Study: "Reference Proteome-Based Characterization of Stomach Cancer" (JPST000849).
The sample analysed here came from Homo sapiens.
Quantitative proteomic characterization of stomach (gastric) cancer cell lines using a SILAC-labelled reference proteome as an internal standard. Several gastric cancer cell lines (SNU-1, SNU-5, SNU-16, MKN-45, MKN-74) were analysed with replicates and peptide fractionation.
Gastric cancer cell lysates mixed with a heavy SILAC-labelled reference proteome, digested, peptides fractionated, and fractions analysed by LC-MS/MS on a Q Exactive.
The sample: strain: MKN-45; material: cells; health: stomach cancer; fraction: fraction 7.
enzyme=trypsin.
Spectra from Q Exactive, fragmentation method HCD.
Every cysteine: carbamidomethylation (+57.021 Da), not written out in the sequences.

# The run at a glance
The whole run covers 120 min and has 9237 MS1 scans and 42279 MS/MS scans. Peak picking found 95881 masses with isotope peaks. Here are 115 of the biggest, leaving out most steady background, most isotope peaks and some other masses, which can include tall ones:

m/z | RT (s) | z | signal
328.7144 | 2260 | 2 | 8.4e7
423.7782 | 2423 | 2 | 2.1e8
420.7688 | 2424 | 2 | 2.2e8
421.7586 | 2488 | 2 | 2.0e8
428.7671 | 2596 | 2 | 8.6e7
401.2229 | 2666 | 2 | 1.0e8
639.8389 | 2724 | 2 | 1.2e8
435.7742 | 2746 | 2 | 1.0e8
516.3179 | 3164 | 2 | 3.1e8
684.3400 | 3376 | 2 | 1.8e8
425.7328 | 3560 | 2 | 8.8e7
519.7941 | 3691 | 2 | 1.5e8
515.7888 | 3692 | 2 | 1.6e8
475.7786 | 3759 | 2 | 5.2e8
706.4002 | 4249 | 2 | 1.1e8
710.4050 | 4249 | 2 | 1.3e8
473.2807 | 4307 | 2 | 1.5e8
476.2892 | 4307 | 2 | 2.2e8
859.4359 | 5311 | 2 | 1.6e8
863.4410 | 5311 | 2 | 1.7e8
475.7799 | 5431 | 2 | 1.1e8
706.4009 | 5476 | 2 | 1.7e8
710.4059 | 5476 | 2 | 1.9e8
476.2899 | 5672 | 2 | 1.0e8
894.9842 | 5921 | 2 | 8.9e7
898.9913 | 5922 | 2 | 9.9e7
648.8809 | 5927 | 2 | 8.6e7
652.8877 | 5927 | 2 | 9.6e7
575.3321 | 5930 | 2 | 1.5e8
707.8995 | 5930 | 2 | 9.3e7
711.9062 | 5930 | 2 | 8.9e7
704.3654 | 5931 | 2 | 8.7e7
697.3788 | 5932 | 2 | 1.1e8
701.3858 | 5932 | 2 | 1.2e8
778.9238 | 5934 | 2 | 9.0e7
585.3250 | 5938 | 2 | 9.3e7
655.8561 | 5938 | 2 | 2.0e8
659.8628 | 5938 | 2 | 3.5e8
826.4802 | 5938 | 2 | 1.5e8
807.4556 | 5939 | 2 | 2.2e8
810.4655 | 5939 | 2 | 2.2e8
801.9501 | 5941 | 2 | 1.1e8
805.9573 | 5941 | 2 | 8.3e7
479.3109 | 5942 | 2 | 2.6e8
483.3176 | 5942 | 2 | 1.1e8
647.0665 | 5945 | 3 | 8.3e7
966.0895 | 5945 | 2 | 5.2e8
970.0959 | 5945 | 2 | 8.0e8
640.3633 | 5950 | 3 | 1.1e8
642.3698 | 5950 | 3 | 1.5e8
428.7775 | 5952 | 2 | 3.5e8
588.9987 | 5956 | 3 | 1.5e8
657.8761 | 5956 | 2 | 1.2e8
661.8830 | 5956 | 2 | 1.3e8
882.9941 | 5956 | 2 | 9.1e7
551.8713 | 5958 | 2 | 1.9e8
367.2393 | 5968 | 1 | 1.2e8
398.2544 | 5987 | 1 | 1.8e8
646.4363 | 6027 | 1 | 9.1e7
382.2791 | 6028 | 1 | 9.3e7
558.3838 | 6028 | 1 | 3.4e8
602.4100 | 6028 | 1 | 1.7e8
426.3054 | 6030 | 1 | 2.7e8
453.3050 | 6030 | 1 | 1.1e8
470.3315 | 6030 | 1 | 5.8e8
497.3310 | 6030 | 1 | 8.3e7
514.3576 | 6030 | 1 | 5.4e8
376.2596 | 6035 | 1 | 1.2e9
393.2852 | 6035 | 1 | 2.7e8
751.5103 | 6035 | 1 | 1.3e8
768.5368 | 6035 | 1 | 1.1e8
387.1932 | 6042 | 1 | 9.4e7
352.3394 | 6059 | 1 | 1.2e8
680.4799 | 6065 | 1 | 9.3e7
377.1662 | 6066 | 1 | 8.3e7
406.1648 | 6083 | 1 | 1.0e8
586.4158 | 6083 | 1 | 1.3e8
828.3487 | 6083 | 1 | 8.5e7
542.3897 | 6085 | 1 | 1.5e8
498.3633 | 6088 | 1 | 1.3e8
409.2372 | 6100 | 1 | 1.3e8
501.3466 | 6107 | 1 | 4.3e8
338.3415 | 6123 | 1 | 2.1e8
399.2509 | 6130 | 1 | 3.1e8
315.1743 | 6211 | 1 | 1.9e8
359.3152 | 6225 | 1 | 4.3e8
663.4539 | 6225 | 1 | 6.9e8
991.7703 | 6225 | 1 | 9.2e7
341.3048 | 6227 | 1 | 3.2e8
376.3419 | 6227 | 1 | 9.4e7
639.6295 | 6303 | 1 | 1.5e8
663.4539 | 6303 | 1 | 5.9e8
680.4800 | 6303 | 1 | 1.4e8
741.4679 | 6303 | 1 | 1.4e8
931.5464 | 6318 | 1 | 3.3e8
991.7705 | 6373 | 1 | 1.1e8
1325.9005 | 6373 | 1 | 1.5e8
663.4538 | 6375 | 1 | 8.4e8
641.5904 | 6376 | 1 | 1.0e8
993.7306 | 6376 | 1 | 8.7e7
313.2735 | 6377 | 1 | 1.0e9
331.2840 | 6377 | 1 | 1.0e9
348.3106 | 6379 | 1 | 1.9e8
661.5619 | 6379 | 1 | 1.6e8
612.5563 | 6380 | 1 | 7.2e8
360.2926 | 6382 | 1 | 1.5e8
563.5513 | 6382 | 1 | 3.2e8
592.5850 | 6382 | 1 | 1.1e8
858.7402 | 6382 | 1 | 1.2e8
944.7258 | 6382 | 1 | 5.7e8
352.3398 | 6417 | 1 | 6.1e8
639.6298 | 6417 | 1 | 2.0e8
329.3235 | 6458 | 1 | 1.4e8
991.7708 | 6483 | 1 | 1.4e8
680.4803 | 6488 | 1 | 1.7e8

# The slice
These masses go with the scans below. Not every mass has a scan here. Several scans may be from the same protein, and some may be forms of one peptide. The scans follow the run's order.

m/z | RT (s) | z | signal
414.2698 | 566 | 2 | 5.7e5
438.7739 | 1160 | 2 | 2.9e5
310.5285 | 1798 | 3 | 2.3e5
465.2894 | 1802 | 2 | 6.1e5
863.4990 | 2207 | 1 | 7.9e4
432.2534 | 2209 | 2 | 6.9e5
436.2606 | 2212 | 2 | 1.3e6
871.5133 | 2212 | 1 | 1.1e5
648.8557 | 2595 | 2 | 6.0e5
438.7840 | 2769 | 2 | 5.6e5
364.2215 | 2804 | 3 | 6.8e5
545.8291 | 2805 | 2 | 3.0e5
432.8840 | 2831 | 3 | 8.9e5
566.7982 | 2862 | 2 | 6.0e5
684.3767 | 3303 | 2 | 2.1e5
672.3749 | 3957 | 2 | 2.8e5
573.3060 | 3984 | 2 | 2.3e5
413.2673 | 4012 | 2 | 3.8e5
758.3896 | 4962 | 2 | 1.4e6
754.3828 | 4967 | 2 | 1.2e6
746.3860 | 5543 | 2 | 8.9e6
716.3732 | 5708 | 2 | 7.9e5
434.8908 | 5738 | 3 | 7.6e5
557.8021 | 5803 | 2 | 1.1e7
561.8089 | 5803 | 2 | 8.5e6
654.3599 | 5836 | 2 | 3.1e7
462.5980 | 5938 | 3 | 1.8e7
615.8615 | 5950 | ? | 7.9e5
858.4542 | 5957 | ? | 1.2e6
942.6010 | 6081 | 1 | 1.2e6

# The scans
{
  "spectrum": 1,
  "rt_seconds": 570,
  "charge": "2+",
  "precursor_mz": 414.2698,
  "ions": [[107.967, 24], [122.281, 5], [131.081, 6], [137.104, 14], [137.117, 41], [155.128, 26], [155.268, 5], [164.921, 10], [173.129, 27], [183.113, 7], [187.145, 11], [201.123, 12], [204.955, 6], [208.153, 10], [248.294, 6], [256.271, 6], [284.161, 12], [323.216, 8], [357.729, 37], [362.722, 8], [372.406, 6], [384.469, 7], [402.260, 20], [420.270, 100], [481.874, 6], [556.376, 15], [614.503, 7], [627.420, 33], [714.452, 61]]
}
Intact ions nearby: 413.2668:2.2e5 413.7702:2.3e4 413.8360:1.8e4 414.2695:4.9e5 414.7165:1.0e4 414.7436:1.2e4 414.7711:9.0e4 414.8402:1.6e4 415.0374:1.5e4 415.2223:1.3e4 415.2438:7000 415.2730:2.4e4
Top candidate: LSAK(+8.01)PPAK(+8.01) - 99%
Protein: Non-histone chromosomal protein HMG-14 (HMGN1, P05114)
Marked peaks:
  137.117 y_1-18
  155.128 y_1
  173.129 a_2
  183.113 b_2-18
  201.123 b_2
  208.153 y_2-18
  323.216 y_3
  357.729 y_7^2
  402.260 y_4-18
  420.270 y_4
  556.376 y_5
  627.420 y_6
  714.452 y_7

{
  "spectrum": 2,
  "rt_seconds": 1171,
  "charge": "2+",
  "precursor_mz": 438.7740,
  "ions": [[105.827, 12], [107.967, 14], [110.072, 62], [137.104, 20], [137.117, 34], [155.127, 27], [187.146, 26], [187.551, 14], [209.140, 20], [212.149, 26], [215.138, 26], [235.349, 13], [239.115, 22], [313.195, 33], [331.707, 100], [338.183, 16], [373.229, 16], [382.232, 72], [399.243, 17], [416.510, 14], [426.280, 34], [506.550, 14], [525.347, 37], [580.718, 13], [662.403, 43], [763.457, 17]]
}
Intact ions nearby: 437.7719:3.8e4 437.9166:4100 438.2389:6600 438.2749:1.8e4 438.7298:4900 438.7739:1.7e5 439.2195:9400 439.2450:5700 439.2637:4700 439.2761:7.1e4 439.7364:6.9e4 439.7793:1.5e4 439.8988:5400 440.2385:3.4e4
Top candidate: LTHVLTGK(+8.01) - 99%
Protein: Stromal cell-derived factor 2-like protein 1 (SDF2L1, Q9HCN8)
Marked peaks:
  110.072 imm(H)
  137.117 y_1-18
  155.127 y_1
  187.146 a_2
  212.149 y_2
  215.138 b_2
  239.115 internal-TH
  313.195 y_3
  331.707 y_6^2
  338.183 internal-THV
  373.229 y_7-18^2
  382.232 y_7^2
  426.280 y_4
  525.347 y_5
  662.403 y_6
  763.457 y_7

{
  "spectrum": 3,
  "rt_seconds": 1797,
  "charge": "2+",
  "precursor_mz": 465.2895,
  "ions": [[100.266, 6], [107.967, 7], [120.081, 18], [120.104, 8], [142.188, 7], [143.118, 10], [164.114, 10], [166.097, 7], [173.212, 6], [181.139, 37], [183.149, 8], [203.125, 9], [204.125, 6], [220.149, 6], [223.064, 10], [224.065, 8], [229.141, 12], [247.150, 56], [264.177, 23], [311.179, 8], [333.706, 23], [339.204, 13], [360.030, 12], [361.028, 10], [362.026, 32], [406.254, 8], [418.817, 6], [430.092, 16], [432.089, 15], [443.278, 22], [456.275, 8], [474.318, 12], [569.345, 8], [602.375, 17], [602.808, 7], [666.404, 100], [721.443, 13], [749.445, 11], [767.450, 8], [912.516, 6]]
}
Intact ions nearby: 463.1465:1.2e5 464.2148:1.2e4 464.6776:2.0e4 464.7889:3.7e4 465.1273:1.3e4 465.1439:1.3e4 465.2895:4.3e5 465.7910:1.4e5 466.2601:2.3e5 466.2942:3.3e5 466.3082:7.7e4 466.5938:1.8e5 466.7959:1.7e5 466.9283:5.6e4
Top candidate: TR(+6.02)PLQFR(+6.02) - 99%
Protein: Aldehyde dehydrogenase, dimeric NADP-preferring (ALDH3A1, P30838)
Marked peaks:
  120.081 imm(F)
  164.114 y_1-17
  181.139 y_1
  247.150 b_2-17
  264.177 b_2
  311.179 y_2-17
  333.706 y_5^2
  339.204 internal-PLQ
  406.254 y_6-17^2
  474.318 b_4
  569.345 y_4
  602.375 b_5
  666.404 y_5
  721.443 a_6
  749.445 b_6

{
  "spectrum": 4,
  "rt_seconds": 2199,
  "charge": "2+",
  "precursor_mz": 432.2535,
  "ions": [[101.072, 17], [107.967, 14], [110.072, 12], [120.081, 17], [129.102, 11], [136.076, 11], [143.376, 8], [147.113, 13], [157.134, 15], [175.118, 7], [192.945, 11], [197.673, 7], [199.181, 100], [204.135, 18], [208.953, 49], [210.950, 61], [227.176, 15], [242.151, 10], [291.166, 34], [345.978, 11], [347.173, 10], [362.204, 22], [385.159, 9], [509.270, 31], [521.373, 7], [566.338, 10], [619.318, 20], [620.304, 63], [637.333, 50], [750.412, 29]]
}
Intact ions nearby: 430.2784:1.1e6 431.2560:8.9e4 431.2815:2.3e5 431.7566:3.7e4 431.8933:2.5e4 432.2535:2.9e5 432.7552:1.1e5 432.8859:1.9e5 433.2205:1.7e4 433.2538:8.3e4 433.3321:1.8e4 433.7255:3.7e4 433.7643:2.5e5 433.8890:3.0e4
Top candidate: IIQFASGK - 99%
Protein: Ethanolamine-phosphate cytidylyltransferase (PCYT2, Q99447)
Marked peaks:
  101.072 imm(Q)
  120.081 imm(F)
  129.102 y_1-18
  147.113 y_1
  199.181 a_2
  204.135 y_2
  227.176 b_2
  242.151 internal-IQ
  291.166 y_3
  347.173 internal-QFA
  362.204 y_4
  509.270 y_5
  619.318 y_6-18
  620.304 y_6-17
  637.333 y_6
  750.412 y_7

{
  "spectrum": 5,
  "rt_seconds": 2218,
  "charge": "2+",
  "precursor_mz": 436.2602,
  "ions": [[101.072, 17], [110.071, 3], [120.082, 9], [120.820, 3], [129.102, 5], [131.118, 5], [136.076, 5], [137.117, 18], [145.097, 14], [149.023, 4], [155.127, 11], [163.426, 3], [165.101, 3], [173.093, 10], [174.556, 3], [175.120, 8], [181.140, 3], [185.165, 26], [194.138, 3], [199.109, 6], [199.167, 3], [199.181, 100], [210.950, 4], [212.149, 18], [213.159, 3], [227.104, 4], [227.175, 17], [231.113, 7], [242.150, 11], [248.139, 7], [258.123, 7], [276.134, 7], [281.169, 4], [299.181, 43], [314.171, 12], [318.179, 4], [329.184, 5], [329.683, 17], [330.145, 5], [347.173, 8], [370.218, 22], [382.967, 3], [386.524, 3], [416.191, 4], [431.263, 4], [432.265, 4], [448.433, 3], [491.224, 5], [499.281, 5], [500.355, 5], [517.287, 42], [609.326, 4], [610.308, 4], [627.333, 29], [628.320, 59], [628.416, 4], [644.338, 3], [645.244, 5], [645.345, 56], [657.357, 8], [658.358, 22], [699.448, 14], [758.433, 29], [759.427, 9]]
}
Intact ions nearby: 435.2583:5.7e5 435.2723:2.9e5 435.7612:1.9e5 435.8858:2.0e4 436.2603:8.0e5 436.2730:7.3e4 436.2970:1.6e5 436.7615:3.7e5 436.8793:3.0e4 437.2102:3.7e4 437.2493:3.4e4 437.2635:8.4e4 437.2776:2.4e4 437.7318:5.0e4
Against scan 4, the neutral mass is about 8.01 Da heavier. Recurring here: scan 4's b_2. Moved by the same mass: scan 4's y_1 to 155.127, y_2 to 212.149, y_3 to 299.181, y_4 to 370.218, y_5 to 517.287.
Top candidate: IIQFASGK(+8.01) - 99%
Protein: Ethanolamine-phosphate cytidylyltransferase (PCYT2, Q99447)
Marked peaks:
  101.072 imm(Q)
  120.082 imm(F)
  137.117 y_1-18
  155.127 y_1
  194.138 y_2-18
  199.181 a_2
  212.149 y_2
  227.175 b_2
  242.150 internal-IQ
  248.139 internal-QF-28
  276.134 internal-QF
  281.169 y_3-18
  299.181 y_3
  314.171 y_6-18^2
  347.173 internal-QFA
  370.218 y_4
  499.281 y_5-18
  517.287 y_5
  627.333 y_6-18
  628.320 y_6-17
  645.345 y_6
  758.433 y_7

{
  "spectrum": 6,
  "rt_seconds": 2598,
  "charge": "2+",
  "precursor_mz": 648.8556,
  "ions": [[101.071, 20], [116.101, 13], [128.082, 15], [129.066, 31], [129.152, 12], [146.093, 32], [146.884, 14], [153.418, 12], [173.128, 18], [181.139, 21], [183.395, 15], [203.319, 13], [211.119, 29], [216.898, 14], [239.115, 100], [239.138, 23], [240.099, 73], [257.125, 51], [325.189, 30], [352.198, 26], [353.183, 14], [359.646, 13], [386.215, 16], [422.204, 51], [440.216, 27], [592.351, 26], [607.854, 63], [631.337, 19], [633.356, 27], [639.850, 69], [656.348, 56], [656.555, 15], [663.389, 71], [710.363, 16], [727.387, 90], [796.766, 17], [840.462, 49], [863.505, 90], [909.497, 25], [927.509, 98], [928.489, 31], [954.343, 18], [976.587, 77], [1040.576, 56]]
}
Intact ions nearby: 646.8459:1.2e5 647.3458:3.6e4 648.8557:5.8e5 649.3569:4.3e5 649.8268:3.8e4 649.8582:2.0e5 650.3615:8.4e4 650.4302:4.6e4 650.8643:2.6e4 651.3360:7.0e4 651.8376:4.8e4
Top candidate: QQISLATQM(+15.99)VR(+6.02) - 99%
Protein: T-complex protein 1 subunit epsilon (CCT5, P48643)
Marked peaks:
  101.071 a_1
  181.139 y_1
  239.115 b_2-18
  240.099 b_2-17
  257.125 b_2
  352.198 b_3-18
  353.183 b_3-17
  440.216 b_4-17
  592.351 y_5-64
  639.850 precursor-18^2
  656.348 y_5
  663.389 y_6-64
  710.363 y_6-17
  727.387 y_6
  840.462 y_7
  863.505 y_8-64
  909.497 y_8-18
  927.509 y_8
  976.587 y_9-64
  1040.576 y_9

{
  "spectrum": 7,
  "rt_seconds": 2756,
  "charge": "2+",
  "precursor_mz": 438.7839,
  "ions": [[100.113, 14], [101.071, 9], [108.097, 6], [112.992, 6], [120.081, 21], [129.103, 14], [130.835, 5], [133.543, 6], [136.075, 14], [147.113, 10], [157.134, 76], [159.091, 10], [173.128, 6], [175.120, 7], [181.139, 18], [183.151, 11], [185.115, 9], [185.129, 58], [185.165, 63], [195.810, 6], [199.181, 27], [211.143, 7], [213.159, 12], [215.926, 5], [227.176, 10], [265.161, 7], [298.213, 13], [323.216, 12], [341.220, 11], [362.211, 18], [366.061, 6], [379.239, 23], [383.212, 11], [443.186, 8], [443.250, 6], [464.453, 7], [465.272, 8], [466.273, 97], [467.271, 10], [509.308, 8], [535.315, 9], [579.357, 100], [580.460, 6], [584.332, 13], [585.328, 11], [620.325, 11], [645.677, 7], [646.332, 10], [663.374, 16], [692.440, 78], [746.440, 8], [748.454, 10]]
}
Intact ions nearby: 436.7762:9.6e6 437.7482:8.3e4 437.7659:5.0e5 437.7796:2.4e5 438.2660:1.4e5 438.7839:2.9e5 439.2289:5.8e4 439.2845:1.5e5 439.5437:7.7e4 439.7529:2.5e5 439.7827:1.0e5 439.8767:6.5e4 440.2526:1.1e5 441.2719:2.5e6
Top candidate: ALILSPTR(+6.02) - 95%
Protein: ATP-dependent RNA helicase DDX54 (DDX54, Q8TDD1) (or a close relative)
Marked peaks:
  157.134 a_2
  181.139 y_1
  185.129 b_2
  199.181 internal-LI-28
  227.176 internal-LI
  265.161 y_2-17
  298.213 b_3
  362.211 y_3-17
  379.239 y_3
  466.273 y_4
  579.357 y_5
  692.440 y_6

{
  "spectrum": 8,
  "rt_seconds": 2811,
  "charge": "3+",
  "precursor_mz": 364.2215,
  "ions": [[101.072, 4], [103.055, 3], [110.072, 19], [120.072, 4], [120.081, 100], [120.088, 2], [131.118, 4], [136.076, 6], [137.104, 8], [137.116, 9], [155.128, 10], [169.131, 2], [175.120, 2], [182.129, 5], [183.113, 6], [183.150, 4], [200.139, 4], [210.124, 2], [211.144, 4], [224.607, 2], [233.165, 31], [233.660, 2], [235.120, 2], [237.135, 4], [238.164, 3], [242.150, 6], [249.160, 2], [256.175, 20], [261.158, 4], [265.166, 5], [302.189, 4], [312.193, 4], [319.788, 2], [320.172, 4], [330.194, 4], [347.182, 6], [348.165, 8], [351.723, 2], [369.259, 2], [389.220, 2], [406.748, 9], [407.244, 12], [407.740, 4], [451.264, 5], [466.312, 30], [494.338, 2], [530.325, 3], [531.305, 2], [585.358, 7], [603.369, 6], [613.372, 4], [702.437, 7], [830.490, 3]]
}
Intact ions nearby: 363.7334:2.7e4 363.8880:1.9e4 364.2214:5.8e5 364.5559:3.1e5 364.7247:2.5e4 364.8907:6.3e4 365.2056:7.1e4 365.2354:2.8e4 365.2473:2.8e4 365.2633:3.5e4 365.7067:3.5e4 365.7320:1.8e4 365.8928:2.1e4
Top candidate: FIQVHPITK(+8.01) - 99%
Protein: RNA-binding protein 12 (RBM12, Q9NTZ6)
Marked peaks:
  101.072 imm(Q)
  110.072 imm(H)
  120.081 imm(F)
  137.116 y_1-18
  155.128 y_1
  183.150 internal-PI-28
  211.144 internal-PI
  233.165 a_2
  233.660 y_4^2
  235.120 internal-HP
  237.135 internal-VH
  238.164 y_2-18
  242.150 internal-IQ
  256.175 y_2
  261.158 b_2
  302.189 y_5^2
  312.193 internal-PIT
  351.723 y_6^2
  369.259 y_3
  389.220 b_3
  406.748 y_7-18^2
  407.244 y_7-17^2
  466.312 y_4
  585.358 y_5-18
  603.369 y_5
  702.437 y_6
  830.490 y_7

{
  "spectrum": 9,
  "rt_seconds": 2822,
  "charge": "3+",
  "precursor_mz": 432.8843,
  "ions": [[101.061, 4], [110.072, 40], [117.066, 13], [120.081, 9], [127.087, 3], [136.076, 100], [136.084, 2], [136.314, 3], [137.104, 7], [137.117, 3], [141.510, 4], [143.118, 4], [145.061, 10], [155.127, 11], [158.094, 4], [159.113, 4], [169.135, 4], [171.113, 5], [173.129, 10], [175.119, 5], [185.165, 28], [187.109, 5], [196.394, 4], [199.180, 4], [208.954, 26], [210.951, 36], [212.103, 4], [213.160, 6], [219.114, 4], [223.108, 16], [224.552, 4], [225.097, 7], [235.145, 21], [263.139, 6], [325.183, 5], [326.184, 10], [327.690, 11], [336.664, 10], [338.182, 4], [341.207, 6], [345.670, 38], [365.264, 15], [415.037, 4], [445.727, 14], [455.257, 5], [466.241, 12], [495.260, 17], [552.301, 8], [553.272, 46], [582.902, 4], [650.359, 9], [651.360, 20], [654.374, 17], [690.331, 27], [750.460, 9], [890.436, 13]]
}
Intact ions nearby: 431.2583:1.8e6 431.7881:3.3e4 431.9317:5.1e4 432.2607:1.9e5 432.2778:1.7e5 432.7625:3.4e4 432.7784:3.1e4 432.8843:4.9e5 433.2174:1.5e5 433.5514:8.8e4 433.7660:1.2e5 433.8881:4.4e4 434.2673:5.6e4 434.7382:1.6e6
Top candidate: GSYVSIHSSGFR - 99%
Protein: ATP-dependent RNA helicase DDX39A (DDX39A, O00148) (or a close relative)
Marked peaks:
  110.072 imm(H)
  117.066 a_2
  120.081 imm(F)
  136.076 imm(Y)
  145.061 b_2
  158.094 y_1-17
  159.113 internal-VS-28
  175.119 y_1
  187.109 internal-VS
  225.097 internal-HS
  235.145 internal-YV-28
  263.139 internal-YV
  336.664 y_6-18^2
  338.182 internal-SIH
  345.670 y_6^2
  445.727 y_8^2
  466.241 y_4
  495.260 y_9^2
  553.272 y_5
  690.331 y_6

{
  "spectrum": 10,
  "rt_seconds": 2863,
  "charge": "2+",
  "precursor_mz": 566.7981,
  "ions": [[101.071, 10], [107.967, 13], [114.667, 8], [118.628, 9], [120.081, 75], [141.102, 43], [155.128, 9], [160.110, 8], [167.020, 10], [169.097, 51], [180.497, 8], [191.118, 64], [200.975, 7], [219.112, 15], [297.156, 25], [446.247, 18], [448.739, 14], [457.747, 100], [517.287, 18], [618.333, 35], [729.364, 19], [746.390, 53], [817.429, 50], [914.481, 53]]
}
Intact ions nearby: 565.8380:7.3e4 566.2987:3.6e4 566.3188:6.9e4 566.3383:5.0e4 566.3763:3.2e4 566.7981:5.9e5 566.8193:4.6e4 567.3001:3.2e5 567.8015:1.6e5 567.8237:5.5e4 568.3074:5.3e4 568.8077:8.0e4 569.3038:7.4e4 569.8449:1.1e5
Top candidate: AFPAQTASGFK(+8.01) - 99%
Protein: BAR/IMD domain-containing adapter protein 2 (BAIAP2, Q9UQB8)
Marked peaks:
  101.071 imm(Q)
  120.081 imm(F)
  141.102 internal-PA-28
  155.128 y_1
  169.097 internal-PA
  191.118 a_2
  219.112 b_2
  297.156 internal-PAQ
  446.247 y_4
  448.739 y_9-18^2
  457.747 y_9^2
  517.287 y_5
  618.333 y_6
  729.364 y_7-17
  746.390 y_7
  817.429 y_8
  914.481 y_9

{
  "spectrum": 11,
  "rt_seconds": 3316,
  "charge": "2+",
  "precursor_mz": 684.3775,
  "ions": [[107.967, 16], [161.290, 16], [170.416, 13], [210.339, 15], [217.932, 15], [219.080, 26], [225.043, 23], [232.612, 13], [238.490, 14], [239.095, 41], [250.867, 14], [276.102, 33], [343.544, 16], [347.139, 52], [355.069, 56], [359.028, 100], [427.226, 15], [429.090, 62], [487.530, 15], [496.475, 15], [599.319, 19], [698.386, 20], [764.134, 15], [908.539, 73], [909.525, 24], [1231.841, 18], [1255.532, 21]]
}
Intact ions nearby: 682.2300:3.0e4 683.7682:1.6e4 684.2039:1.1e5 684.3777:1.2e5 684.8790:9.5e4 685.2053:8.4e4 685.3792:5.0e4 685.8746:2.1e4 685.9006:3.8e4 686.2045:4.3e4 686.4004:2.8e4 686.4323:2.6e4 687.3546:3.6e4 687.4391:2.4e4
Top candidate: M(+15.99)AGAIPLVTAGSQK(+8.01) - 90%
Protein: Quinone oxidoreductase PIG3 (TP53I3, Q53FA7)
Marked peaks:
  219.080 b_2
  276.102 b_3
  347.139 b_4
  599.319 y_6
  698.386 y_7
  908.539 y_9

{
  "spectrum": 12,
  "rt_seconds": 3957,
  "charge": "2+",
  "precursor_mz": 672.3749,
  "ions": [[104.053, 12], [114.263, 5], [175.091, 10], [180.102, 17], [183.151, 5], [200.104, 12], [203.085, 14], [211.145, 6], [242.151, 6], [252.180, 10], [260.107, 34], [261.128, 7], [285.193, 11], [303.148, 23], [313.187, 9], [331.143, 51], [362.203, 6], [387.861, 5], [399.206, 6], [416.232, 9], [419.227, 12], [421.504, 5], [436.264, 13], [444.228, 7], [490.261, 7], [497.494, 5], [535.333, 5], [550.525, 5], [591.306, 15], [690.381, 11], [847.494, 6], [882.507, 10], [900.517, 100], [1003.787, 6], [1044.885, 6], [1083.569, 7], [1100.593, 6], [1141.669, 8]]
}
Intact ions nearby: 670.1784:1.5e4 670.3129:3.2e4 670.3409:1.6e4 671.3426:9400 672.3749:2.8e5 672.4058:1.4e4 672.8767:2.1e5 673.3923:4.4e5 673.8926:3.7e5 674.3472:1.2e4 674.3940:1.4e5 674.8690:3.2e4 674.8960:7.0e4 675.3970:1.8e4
Top candidate: MAGAIPLVTAGSQK - 99%
Protein: Quinone oxidoreductase PIG3 (TP53I3, Q53FA7)
Marked peaks:
  104.053 imm(M)
  175.091 a_2
  183.151 internal-IP-28
  200.104 internal-AGA
  203.085 b_2
  211.145 internal-IP
  242.151 internal-GAI
  260.107 b_3
  303.148 a_4
  313.187 internal-AGAI
  331.143 b_4
  362.203 y_3
  416.232 a_5
  419.227 y_4
  444.228 b_5
  490.261 y_5
  591.306 y_6
  690.381 y_7
  882.507 y_9-18
  900.517 y_9
  1141.669 y_12

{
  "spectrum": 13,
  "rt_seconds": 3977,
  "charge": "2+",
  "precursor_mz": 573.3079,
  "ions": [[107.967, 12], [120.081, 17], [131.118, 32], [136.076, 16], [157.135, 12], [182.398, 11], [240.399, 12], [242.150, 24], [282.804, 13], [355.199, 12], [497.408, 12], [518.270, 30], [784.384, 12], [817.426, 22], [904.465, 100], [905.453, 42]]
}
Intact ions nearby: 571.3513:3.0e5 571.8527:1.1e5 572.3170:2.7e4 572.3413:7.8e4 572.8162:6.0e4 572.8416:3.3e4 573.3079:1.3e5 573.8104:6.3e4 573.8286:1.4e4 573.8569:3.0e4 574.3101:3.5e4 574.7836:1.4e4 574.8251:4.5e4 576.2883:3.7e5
Top candidate: LQSWLYSSR(+6.02) - 99%
Protein: NADH dehydrogenase [ubiquinone] 1 alpha subcomplex subunit 10, mitochondrial (NDUFA10, O95299)
Marked peaks:
  136.076 imm(Y)
  242.150 b_2
  355.199 y_3
  518.270 y_4
  817.426 y_6
  904.465 y_7

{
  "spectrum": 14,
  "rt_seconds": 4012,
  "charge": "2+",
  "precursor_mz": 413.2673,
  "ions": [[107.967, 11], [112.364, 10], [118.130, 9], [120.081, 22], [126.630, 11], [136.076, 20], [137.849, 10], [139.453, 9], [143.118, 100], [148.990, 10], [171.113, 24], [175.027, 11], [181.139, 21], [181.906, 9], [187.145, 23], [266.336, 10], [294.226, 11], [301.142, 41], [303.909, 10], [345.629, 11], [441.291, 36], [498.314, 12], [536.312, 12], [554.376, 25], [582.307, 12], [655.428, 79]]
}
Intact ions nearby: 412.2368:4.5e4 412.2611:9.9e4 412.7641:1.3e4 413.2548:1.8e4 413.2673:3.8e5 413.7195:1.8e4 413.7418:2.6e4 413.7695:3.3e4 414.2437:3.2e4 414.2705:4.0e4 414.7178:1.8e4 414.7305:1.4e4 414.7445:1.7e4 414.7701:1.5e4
Top candidate: AVTIFIR(+6.02) - 95%
Protein: T-complex protein 1 subunit epsilon (CCT5, P48643) (or a close relative)
Marked peaks:
  120.081 imm(F)
  143.118 a_2
  171.113 b_2
  181.139 y_1
  294.226 y_2
  441.291 y_3
  554.376 y_4
  655.428 y_5

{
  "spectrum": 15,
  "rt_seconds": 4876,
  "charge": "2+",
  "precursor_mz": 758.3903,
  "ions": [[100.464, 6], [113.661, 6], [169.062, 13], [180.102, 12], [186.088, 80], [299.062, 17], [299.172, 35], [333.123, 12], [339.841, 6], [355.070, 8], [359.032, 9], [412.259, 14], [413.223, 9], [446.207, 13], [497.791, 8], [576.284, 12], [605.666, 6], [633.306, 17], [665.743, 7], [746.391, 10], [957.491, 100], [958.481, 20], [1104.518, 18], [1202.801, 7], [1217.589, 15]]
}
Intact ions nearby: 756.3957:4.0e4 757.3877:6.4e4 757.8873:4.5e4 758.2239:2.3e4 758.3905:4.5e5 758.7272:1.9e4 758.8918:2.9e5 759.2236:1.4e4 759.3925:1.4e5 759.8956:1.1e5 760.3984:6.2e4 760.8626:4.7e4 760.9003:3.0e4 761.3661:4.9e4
Top candidate: GQILM(+15.99)PNIGYGSNK(+8.01) - 99%
Protein: Large ribosomal subunit protein eL32 (RPL32, P62910)
Marked peaks:
  169.062 b_2-17
  186.088 b_2
  299.172 b_3
  412.259 b_4
  413.223 y_4
  576.284 y_5
  633.306 y_6
  746.391 y_7
  957.491 y_9
  1104.518 y_10
  1217.589 y_11

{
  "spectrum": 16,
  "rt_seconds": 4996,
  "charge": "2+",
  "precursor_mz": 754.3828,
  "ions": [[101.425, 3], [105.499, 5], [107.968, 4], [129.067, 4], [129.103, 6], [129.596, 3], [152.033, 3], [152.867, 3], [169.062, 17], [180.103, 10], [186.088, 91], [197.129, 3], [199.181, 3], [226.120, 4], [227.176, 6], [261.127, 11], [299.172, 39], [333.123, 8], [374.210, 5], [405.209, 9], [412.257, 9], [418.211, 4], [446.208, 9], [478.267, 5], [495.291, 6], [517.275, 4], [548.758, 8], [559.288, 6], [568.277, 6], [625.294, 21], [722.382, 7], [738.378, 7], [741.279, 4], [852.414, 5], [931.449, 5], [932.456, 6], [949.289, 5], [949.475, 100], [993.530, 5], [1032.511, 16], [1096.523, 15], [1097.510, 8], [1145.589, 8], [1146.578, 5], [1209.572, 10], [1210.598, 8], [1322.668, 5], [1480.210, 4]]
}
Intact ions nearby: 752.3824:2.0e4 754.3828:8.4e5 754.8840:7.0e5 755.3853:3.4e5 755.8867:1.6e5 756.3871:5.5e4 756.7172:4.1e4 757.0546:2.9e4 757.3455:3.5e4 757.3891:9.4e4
Against scan 15, this peptide measures about 8.02 Da lighter. Recurring here: scan 15's b_2, b_3 and b_4. Moved by the same mass: that scan's y_4 to 405.209, y_5 to 568.277, y_6 to 625.294, y_7 to 738.378, y_9 to 949.475.
Top candidate: GQILM(+15.99)PNIGYGSNK - 99%
Protein: Large ribosomal subunit protein eL32 (RPL32, P62910)
Marked peaks:
  129.103 y_1-18
  169.062 b_2-17
  186.088 b_2
  199.181 internal-IL-28
  227.176 internal-IL
  261.127 internal-LM(+15.99)
  299.172 b_3
  374.210 internal-ILM(+15.99)
  405.209 y_4
  412.257 b_4
  495.291 b_5-64
  548.758 y_10^2
  559.288 b_5
  568.277 y_5
  625.294 y_6
  722.382 precursor-64^2
  738.378 y_7
  852.414 y_8
  931.449 y_9-18
  932.456 y_9-17
  949.475 y_9
  1032.511 y_10-64
  1096.523 y_10
  1145.589 y_11-64
  1322.668 y_12

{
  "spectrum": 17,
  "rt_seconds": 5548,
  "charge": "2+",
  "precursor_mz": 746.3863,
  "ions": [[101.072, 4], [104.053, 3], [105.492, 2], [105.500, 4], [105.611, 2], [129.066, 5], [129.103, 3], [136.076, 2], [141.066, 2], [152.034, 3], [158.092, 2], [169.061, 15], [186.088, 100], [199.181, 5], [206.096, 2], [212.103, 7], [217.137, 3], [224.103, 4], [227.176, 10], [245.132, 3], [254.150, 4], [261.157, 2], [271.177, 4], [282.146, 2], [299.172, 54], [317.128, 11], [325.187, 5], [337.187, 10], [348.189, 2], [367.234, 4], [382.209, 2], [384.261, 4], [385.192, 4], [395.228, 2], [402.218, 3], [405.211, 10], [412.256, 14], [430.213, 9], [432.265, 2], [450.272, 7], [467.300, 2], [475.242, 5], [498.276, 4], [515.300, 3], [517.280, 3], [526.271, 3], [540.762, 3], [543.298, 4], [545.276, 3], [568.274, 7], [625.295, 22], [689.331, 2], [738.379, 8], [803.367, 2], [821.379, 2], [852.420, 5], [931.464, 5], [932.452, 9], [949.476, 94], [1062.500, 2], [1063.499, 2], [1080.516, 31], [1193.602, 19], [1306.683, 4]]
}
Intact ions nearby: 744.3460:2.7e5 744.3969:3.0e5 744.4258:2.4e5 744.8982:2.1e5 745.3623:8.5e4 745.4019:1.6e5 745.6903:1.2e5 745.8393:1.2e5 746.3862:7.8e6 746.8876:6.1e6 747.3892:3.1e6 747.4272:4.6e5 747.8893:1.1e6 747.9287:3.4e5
Against scan 16, the neutral mass is about 15.99 Da lighter. Recurring here: scan 16's b_3, b_4, y_4, y_5, y_6, y_7, y_8 and y_9. Shifted by that mass, divided by the ion's charge: scan 16's b_5 to 543.298, y_10 to 1080.516, y_10^2 to 540.762, y_12 to 1306.683.
Top candidate: GQILMPNIGYGSNK - 99%
Protein: Large ribosomal subunit protein eL32 (RPL32, P62910)
Marked peaks:
  101.072 imm(Q)
  104.053 imm(M)
  129.103 y_1-18
  136.076 imm(Y)
  158.092 a_2
  169.061 b_2-17
  186.088 b_2
  199.181 internal-IL-28
  212.103 internal-PN
  217.137 internal-LM-28
  227.176 internal-IL
  245.132 internal-LM
  261.157 y_2
  271.177 a_3
  282.146 b_3-17
  299.172 b_3
  325.187 internal-PNI
  348.189 y_3
  382.209 internal-PNIG
  384.261 a_4
  395.228 b_4-17
  405.211 y_4
  412.256 b_4
  475.242 y_9^2
  515.300 a_5
  526.271 b_5-17
  540.762 y_10^2
  543.298 b_5
  545.276 internal-PNIGY
  568.274 y_5
  625.295 y_6
  738.379 y_7
  852.420 y_8
  931.464 y_9-18
  932.452 y_9-17
  949.476 y_9
  1062.500 y_10-18
  1063.499 y_10-17
  1080.516 y_10
  1193.602 y_11
  1306.683 y_12

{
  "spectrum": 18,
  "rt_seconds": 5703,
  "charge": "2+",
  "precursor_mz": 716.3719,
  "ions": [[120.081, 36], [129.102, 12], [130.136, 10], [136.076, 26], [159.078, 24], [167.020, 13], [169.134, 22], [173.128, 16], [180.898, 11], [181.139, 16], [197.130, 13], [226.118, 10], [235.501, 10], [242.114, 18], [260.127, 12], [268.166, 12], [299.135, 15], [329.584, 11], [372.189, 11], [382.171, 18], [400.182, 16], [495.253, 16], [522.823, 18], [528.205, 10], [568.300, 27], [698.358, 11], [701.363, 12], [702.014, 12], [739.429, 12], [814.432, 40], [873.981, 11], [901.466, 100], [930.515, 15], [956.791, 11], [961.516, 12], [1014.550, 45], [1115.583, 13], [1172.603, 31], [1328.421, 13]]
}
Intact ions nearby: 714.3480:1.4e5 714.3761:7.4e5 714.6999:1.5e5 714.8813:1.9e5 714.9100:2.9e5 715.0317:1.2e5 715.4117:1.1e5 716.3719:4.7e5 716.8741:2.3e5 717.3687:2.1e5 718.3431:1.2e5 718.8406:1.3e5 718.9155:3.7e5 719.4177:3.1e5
Top candidate: TGTGTLSVFGMQAR(+6.02) - 99%
Protein: Thymidylate synthase (TYMS, P04818)
Marked peaks:
  120.081 imm(F)
  159.078 b_2
  181.139 y_1
  242.114 b_3-18
  260.127 b_3
  299.135 b_4-18
  400.182 b_5-18
  568.300 y_5
  814.432 y_7
  901.466 y_8
  1014.550 y_9
  1115.583 y_10
  1172.603 y_11

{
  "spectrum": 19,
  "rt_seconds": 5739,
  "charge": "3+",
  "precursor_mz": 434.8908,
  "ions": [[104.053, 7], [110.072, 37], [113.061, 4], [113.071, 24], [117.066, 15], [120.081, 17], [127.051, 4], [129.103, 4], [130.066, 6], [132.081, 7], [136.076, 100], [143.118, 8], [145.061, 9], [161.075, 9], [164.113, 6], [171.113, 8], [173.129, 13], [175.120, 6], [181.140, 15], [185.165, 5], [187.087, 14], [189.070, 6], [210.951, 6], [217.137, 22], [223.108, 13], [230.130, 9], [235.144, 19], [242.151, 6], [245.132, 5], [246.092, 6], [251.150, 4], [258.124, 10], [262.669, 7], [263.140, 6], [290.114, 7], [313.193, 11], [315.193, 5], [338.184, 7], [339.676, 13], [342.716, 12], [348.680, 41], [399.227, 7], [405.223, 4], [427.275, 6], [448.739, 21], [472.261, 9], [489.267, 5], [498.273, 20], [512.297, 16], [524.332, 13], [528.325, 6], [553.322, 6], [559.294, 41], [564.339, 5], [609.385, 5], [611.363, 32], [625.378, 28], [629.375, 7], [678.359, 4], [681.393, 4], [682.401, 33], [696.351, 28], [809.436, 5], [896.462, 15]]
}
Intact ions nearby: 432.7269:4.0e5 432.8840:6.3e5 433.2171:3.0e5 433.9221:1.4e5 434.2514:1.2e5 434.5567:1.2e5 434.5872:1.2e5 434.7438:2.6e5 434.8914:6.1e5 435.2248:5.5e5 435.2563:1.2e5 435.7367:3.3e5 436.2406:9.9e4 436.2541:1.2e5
Compared with scan 9, the neutral mass is about 6.02 Da heavier. Recurring here: scan 9's b_2. Shifted by that mass, divided by the ion's charge: scan 9's y_1 to 181.140, y_4 to 472.261, y_5 to 559.294, y_6 to 696.351, y_6^2 to 348.680.
Top candidate: GSYVSIHSSGFR(+6.02) - 99%
Protein: ATP-dependent RNA helicase DDX39A (DDX39A, O00148) (or a close relative)
Marked peaks:
  110.072 imm(H)
  117.066 a_2
  120.081 imm(F)
  127.051 b_2-18
  136.076 imm(Y)
  145.061 b_2
  164.113 y_1-17
  181.140 y_1
  235.144 internal-YV-28
  251.150 internal-IH
  263.140 internal-YV
  290.114 b_3-18
  338.184 internal-SIH
  339.676 y_6-18^2
  348.680 y_6^2
  405.223 y_7^2
  448.739 y_8^2
  472.261 y_4
  489.267 y_9-18^2
  498.273 y_9^2
  559.294 y_5
  696.351 y_6
  809.436 y_7
  896.462 y_8

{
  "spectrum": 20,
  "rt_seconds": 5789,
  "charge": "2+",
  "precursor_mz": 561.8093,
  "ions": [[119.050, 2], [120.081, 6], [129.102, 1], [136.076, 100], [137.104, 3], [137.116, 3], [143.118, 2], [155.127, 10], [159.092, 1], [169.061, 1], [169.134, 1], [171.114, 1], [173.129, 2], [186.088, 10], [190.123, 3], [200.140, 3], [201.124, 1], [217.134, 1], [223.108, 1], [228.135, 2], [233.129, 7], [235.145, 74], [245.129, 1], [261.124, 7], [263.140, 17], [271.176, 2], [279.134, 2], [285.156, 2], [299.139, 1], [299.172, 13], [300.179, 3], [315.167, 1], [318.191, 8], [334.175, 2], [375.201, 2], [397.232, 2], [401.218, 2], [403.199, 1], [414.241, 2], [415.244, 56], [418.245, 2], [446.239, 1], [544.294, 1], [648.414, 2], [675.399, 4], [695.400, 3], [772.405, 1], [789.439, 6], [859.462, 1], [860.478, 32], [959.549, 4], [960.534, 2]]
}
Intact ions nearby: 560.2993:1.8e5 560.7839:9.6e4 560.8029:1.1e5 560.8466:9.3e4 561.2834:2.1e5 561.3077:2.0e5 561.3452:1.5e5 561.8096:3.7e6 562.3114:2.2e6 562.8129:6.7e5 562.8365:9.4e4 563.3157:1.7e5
Top candidate: YVANLFPYK(+8.01) - 60%; or YVANIFPYK(+8.01) - 40%
Protein: Inorganic pyrophosphatase (PPA1, Q15181) (or a close relative)
Marked peaks for the leading candidate:
  120.081 imm(F)
  136.076 imm(Y)
  137.116 y_1-18
  143.118 internal-VA-28
  155.127 y_1
  171.114 internal-VA
  186.088 internal-AN
  200.140 internal-NL-28
  228.135 internal-NL
  233.129 internal-PY-28
  235.145 a_2
  245.129 b_2-18
  261.124 internal-PY
  263.140 b_2
  285.156 internal-VAN
  299.172 internal-ANL
  300.179 y_2-18
  318.191 y_2
  334.175 b_3
  375.201 internal-NLF
  397.232 y_3-18
  415.244 y_3
  446.239 internal-ANLF
  675.399 y_5
  789.439 y_6
  860.478 y_7
  959.549 y_8

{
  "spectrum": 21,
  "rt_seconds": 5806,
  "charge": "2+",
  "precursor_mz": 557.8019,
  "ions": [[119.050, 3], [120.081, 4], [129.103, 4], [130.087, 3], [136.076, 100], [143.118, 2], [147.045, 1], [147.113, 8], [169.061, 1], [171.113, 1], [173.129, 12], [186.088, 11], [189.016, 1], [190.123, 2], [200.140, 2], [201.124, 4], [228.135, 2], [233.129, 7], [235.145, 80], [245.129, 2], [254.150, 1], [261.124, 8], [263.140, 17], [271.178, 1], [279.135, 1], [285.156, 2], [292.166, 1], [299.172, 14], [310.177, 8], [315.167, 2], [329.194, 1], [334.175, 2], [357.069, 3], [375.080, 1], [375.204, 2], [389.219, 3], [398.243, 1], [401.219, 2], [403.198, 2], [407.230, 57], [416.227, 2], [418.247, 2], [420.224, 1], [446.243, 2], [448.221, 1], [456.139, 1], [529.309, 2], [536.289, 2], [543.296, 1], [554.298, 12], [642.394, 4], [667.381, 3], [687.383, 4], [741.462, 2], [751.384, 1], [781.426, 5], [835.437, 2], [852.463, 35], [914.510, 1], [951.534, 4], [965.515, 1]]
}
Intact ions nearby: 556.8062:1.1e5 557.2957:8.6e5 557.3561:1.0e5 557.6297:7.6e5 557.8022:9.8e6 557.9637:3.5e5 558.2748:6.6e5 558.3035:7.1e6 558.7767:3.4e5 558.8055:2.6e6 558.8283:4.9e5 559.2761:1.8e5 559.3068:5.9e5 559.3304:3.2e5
Top candidate: YVANLFPYK - 65%; or YVANIFPYK - 35%
Protein: Inorganic pyrophosphatase (PPA1, Q15181) (or a close relative)
Marked peaks for the leading candidate:
  120.081 imm(F)
  129.103 y_1-18
  130.087 y_1-17
  136.076 imm(Y)
  143.118 internal-VA-28
  147.113 y_1
  171.113 internal-VA
  186.088 internal-AN
  200.140 internal-NL-28
  228.135 internal-NL
  233.129 internal-PY-28
  235.145 a_2
  245.129 b_2-18
  261.124 internal-PY
  263.140 b_2
  285.156 internal-VAN
  292.166 y_2-18
  299.172 internal-ANL
  310.177 y_2
  334.175 b_3
  375.204 internal-NLF
  389.219 y_3-18
  398.243 internal-VANL
  407.230 y_3
  420.224 a_4
  446.243 internal-ANLF
  448.221 b_4
  536.289 y_4-18
  543.296 b_5-18
  554.298 y_4
  667.381 y_5
  781.426 y_6
  835.437 y_7-17
  852.463 y_7
  951.534 y_8

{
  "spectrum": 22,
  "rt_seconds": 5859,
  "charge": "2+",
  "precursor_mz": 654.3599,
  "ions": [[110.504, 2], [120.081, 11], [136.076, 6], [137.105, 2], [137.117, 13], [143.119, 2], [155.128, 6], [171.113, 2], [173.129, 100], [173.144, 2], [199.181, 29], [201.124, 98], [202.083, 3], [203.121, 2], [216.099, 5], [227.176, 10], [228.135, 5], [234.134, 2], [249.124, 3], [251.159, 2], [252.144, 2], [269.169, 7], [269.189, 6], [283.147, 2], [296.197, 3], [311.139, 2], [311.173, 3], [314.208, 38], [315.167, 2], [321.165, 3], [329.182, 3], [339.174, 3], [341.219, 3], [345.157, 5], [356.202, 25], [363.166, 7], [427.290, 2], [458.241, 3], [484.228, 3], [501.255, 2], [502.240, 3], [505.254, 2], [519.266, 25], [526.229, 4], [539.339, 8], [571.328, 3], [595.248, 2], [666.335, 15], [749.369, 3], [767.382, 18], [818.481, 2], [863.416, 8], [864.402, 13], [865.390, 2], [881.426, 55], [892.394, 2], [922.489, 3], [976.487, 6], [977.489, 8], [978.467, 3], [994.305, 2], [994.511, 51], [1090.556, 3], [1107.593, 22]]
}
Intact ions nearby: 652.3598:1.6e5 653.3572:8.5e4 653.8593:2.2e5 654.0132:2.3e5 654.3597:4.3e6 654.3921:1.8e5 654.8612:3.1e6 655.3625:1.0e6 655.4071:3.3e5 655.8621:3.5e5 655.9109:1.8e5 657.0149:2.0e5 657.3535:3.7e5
Top candidate: SLIINTFYSNK(+8.01) - 99%
Protein: Heat shock protein HSP 90-beta (HSP90AB1, P08238) (or a close relative)
Marked peaks:
  120.081 imm(F)
  136.076 imm(Y)
  137.117 y_1-18
  155.128 y_1
  173.129 a_2
  199.181 internal-LI-28
  201.124 b_2
  202.083 internal-SN
  216.099 internal-NT
  227.176 internal-LI
  228.135 internal-IN
  249.124 internal-TF
  251.159 y_2-18
  252.144 y_2-17
  269.169 y_2
  283.147 internal-FY-28
  296.197 b_3-18
  311.139 internal-FY
  311.173 internal-INT-18
  314.208 b_3
  329.182 internal-INT
  339.174 y_3-17
  341.219 internal-IIN
  345.157 internal-NTF-18
  356.202 y_3
  363.166 internal-NTF
  427.290 b_4
  501.255 y_4-18
  502.240 y_4-17
  519.266 y_4
  526.229 internal-NTFY
  666.335 y_5
  749.369 y_6-18
  767.382 y_6
  863.416 y_7-18
  864.402 y_7-17
  881.426 y_7
  977.489 y_8-17
  994.511 y_8
  1107.593 y_9

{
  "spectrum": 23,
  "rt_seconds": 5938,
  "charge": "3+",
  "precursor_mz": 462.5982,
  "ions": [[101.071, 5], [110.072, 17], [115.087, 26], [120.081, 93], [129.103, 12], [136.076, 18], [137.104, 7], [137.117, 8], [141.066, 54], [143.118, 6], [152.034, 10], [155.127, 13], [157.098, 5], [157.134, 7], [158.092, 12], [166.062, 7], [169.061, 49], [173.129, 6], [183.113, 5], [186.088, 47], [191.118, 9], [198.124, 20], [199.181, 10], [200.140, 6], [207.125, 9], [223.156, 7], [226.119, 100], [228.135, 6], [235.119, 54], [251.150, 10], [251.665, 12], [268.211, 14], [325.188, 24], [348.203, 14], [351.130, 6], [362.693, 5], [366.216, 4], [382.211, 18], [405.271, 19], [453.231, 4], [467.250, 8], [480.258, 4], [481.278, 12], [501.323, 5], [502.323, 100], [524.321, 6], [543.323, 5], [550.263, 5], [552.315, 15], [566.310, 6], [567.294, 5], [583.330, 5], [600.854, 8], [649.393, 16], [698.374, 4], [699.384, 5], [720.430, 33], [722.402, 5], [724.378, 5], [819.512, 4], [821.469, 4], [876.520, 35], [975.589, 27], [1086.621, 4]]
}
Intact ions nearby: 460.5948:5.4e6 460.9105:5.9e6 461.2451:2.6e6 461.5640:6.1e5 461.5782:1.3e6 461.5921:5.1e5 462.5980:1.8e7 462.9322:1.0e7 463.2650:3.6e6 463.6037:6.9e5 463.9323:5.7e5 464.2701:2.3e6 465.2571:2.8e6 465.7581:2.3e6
Top candidate: ANPQVGVAFPHIK(+8.01) - 99%
Protein: X-ray repair cross-complementing protein 5 (XRCC5, P13010)
Marked peaks:
  101.071 imm(Q)
  110.072 imm(H)
  120.081 imm(F)
  129.103 internal-VG-28
  137.117 y_1-18
  155.127 y_1
  157.098 internal-VG
  158.092 a_2
  169.061 b_2-17
  186.088 b_2
  198.124 internal-PQ-28
  200.140 internal-QV-28
  207.125 internal-PH-28
  223.156 internal-HI-28
  226.119 internal-PQ
  228.135 internal-QV
  235.119 internal-PH
  251.150 internal-HI
  251.665 y_4^2
  268.211 y_2
  325.188 internal-PQV
  348.203 internal-PHI
  382.211 internal-PQVG
  405.271 y_3
  481.278 internal-PQVGV
  502.323 y_4
  550.263 b_6-17
  552.315 internal-PQVGVA
  567.294 b_6
  600.854 y_11^2
  649.393 y_5
  720.430 y_6
  876.520 y_8
  975.589 y_9
  1086.621 y_10-17

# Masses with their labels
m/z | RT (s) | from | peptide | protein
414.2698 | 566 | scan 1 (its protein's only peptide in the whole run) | LSAK(+8.01)PPAK(+8.01) | HMGN1 (rests on one peptide)
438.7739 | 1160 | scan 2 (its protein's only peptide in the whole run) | LTHVLTGK(+8.01) | SDF2L1 (rests on one peptide)
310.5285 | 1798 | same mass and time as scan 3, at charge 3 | TR(+6.02)PLQFR(+6.02) | ALDH3A1
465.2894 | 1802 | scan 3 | TR(+6.02)PLQFR(+6.02) | ALDH3A1
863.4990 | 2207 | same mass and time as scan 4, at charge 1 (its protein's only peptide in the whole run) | IIQFASGK | PCYT2 (rests on one peptide)
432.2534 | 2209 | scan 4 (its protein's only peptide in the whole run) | IIQFASGK | PCYT2 (rests on one peptide)
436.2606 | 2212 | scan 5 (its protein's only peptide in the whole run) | IIQFASGK(+8.01) | PCYT2 (rests on one peptide)
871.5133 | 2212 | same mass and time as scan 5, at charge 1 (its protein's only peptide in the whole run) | IIQFASGK(+8.01) | PCYT2 (rests on one peptide)
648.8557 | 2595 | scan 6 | QQISLATQM(+15.99)VR(+6.02) | CCT5
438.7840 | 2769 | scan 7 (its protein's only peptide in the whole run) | ALILSPTR(+6.02) | DDX54 (or a close relative) (rests on one peptide)
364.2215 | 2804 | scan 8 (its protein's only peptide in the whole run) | FIQVHPITK(+8.01) | RBM12 (rests on one peptide)
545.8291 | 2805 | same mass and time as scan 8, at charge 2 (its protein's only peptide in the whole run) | FIQVHPITK(+8.01) | RBM12 (rests on one peptide)
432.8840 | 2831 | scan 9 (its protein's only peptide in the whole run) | GSYVSIHSSGFR | DDX39A (or a close relative) (rests on one peptide)
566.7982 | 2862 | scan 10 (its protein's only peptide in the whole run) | AFPAQTASGFK(+8.01) | BAIAP2 (rests on one peptide)
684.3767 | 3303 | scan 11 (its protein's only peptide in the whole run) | M(+15.99)AGAIPLVTAGSQK(+8.01) | TP53I3 (rests on one peptide)
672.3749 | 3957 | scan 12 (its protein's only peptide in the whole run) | MAGAIPLVTAGSQK | TP53I3 (rests on one peptide)
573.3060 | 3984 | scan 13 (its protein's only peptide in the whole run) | LQSWLYSSR(+6.02) | NDUFA10 (rests on one peptide)
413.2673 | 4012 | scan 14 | AVTIFIR(+6.02) | CCT5 (or a close relative)
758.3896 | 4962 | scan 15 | GQILM(+15.99)PNIGYGSNK(+8.01) | RPL32
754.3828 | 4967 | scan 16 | GQILM(+15.99)PNIGYGSNK | RPL32
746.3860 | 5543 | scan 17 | GQILMPNIGYGSNK | RPL32
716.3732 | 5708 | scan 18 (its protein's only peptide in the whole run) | TGTGTLSVFGMQAR(+6.02) | TYMS (rests on one peptide)
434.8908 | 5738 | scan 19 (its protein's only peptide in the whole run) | GSYVSIHSSGFR(+6.02) | DDX39A (or a close relative) (rests on one peptide)
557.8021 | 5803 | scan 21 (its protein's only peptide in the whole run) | YVANLFPYK (I or L uncertain) | PPA1 (or a close relative) (rests on one peptide)
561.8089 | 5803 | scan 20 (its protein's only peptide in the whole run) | YVANLFPYK(+8.01) (I or L uncertain) | PPA1 (or a close relative) (rests on one peptide)
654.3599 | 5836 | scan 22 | SLIINTFYSNK(+8.01) | HSP90AB1 (or a close relative)
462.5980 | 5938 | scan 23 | ANPQVGVAFPHIK(+8.01) | XRCC5
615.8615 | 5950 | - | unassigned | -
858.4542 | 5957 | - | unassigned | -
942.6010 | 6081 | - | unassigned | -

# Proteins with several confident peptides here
- Scans 6 and 14: 2 peptides of T-complex protein 1 subunit epsilon (CCT5, P48643). These scans cover residues 382-388 and 515-525 of its 541 residues. 1 of the peptides could also come from a close relative.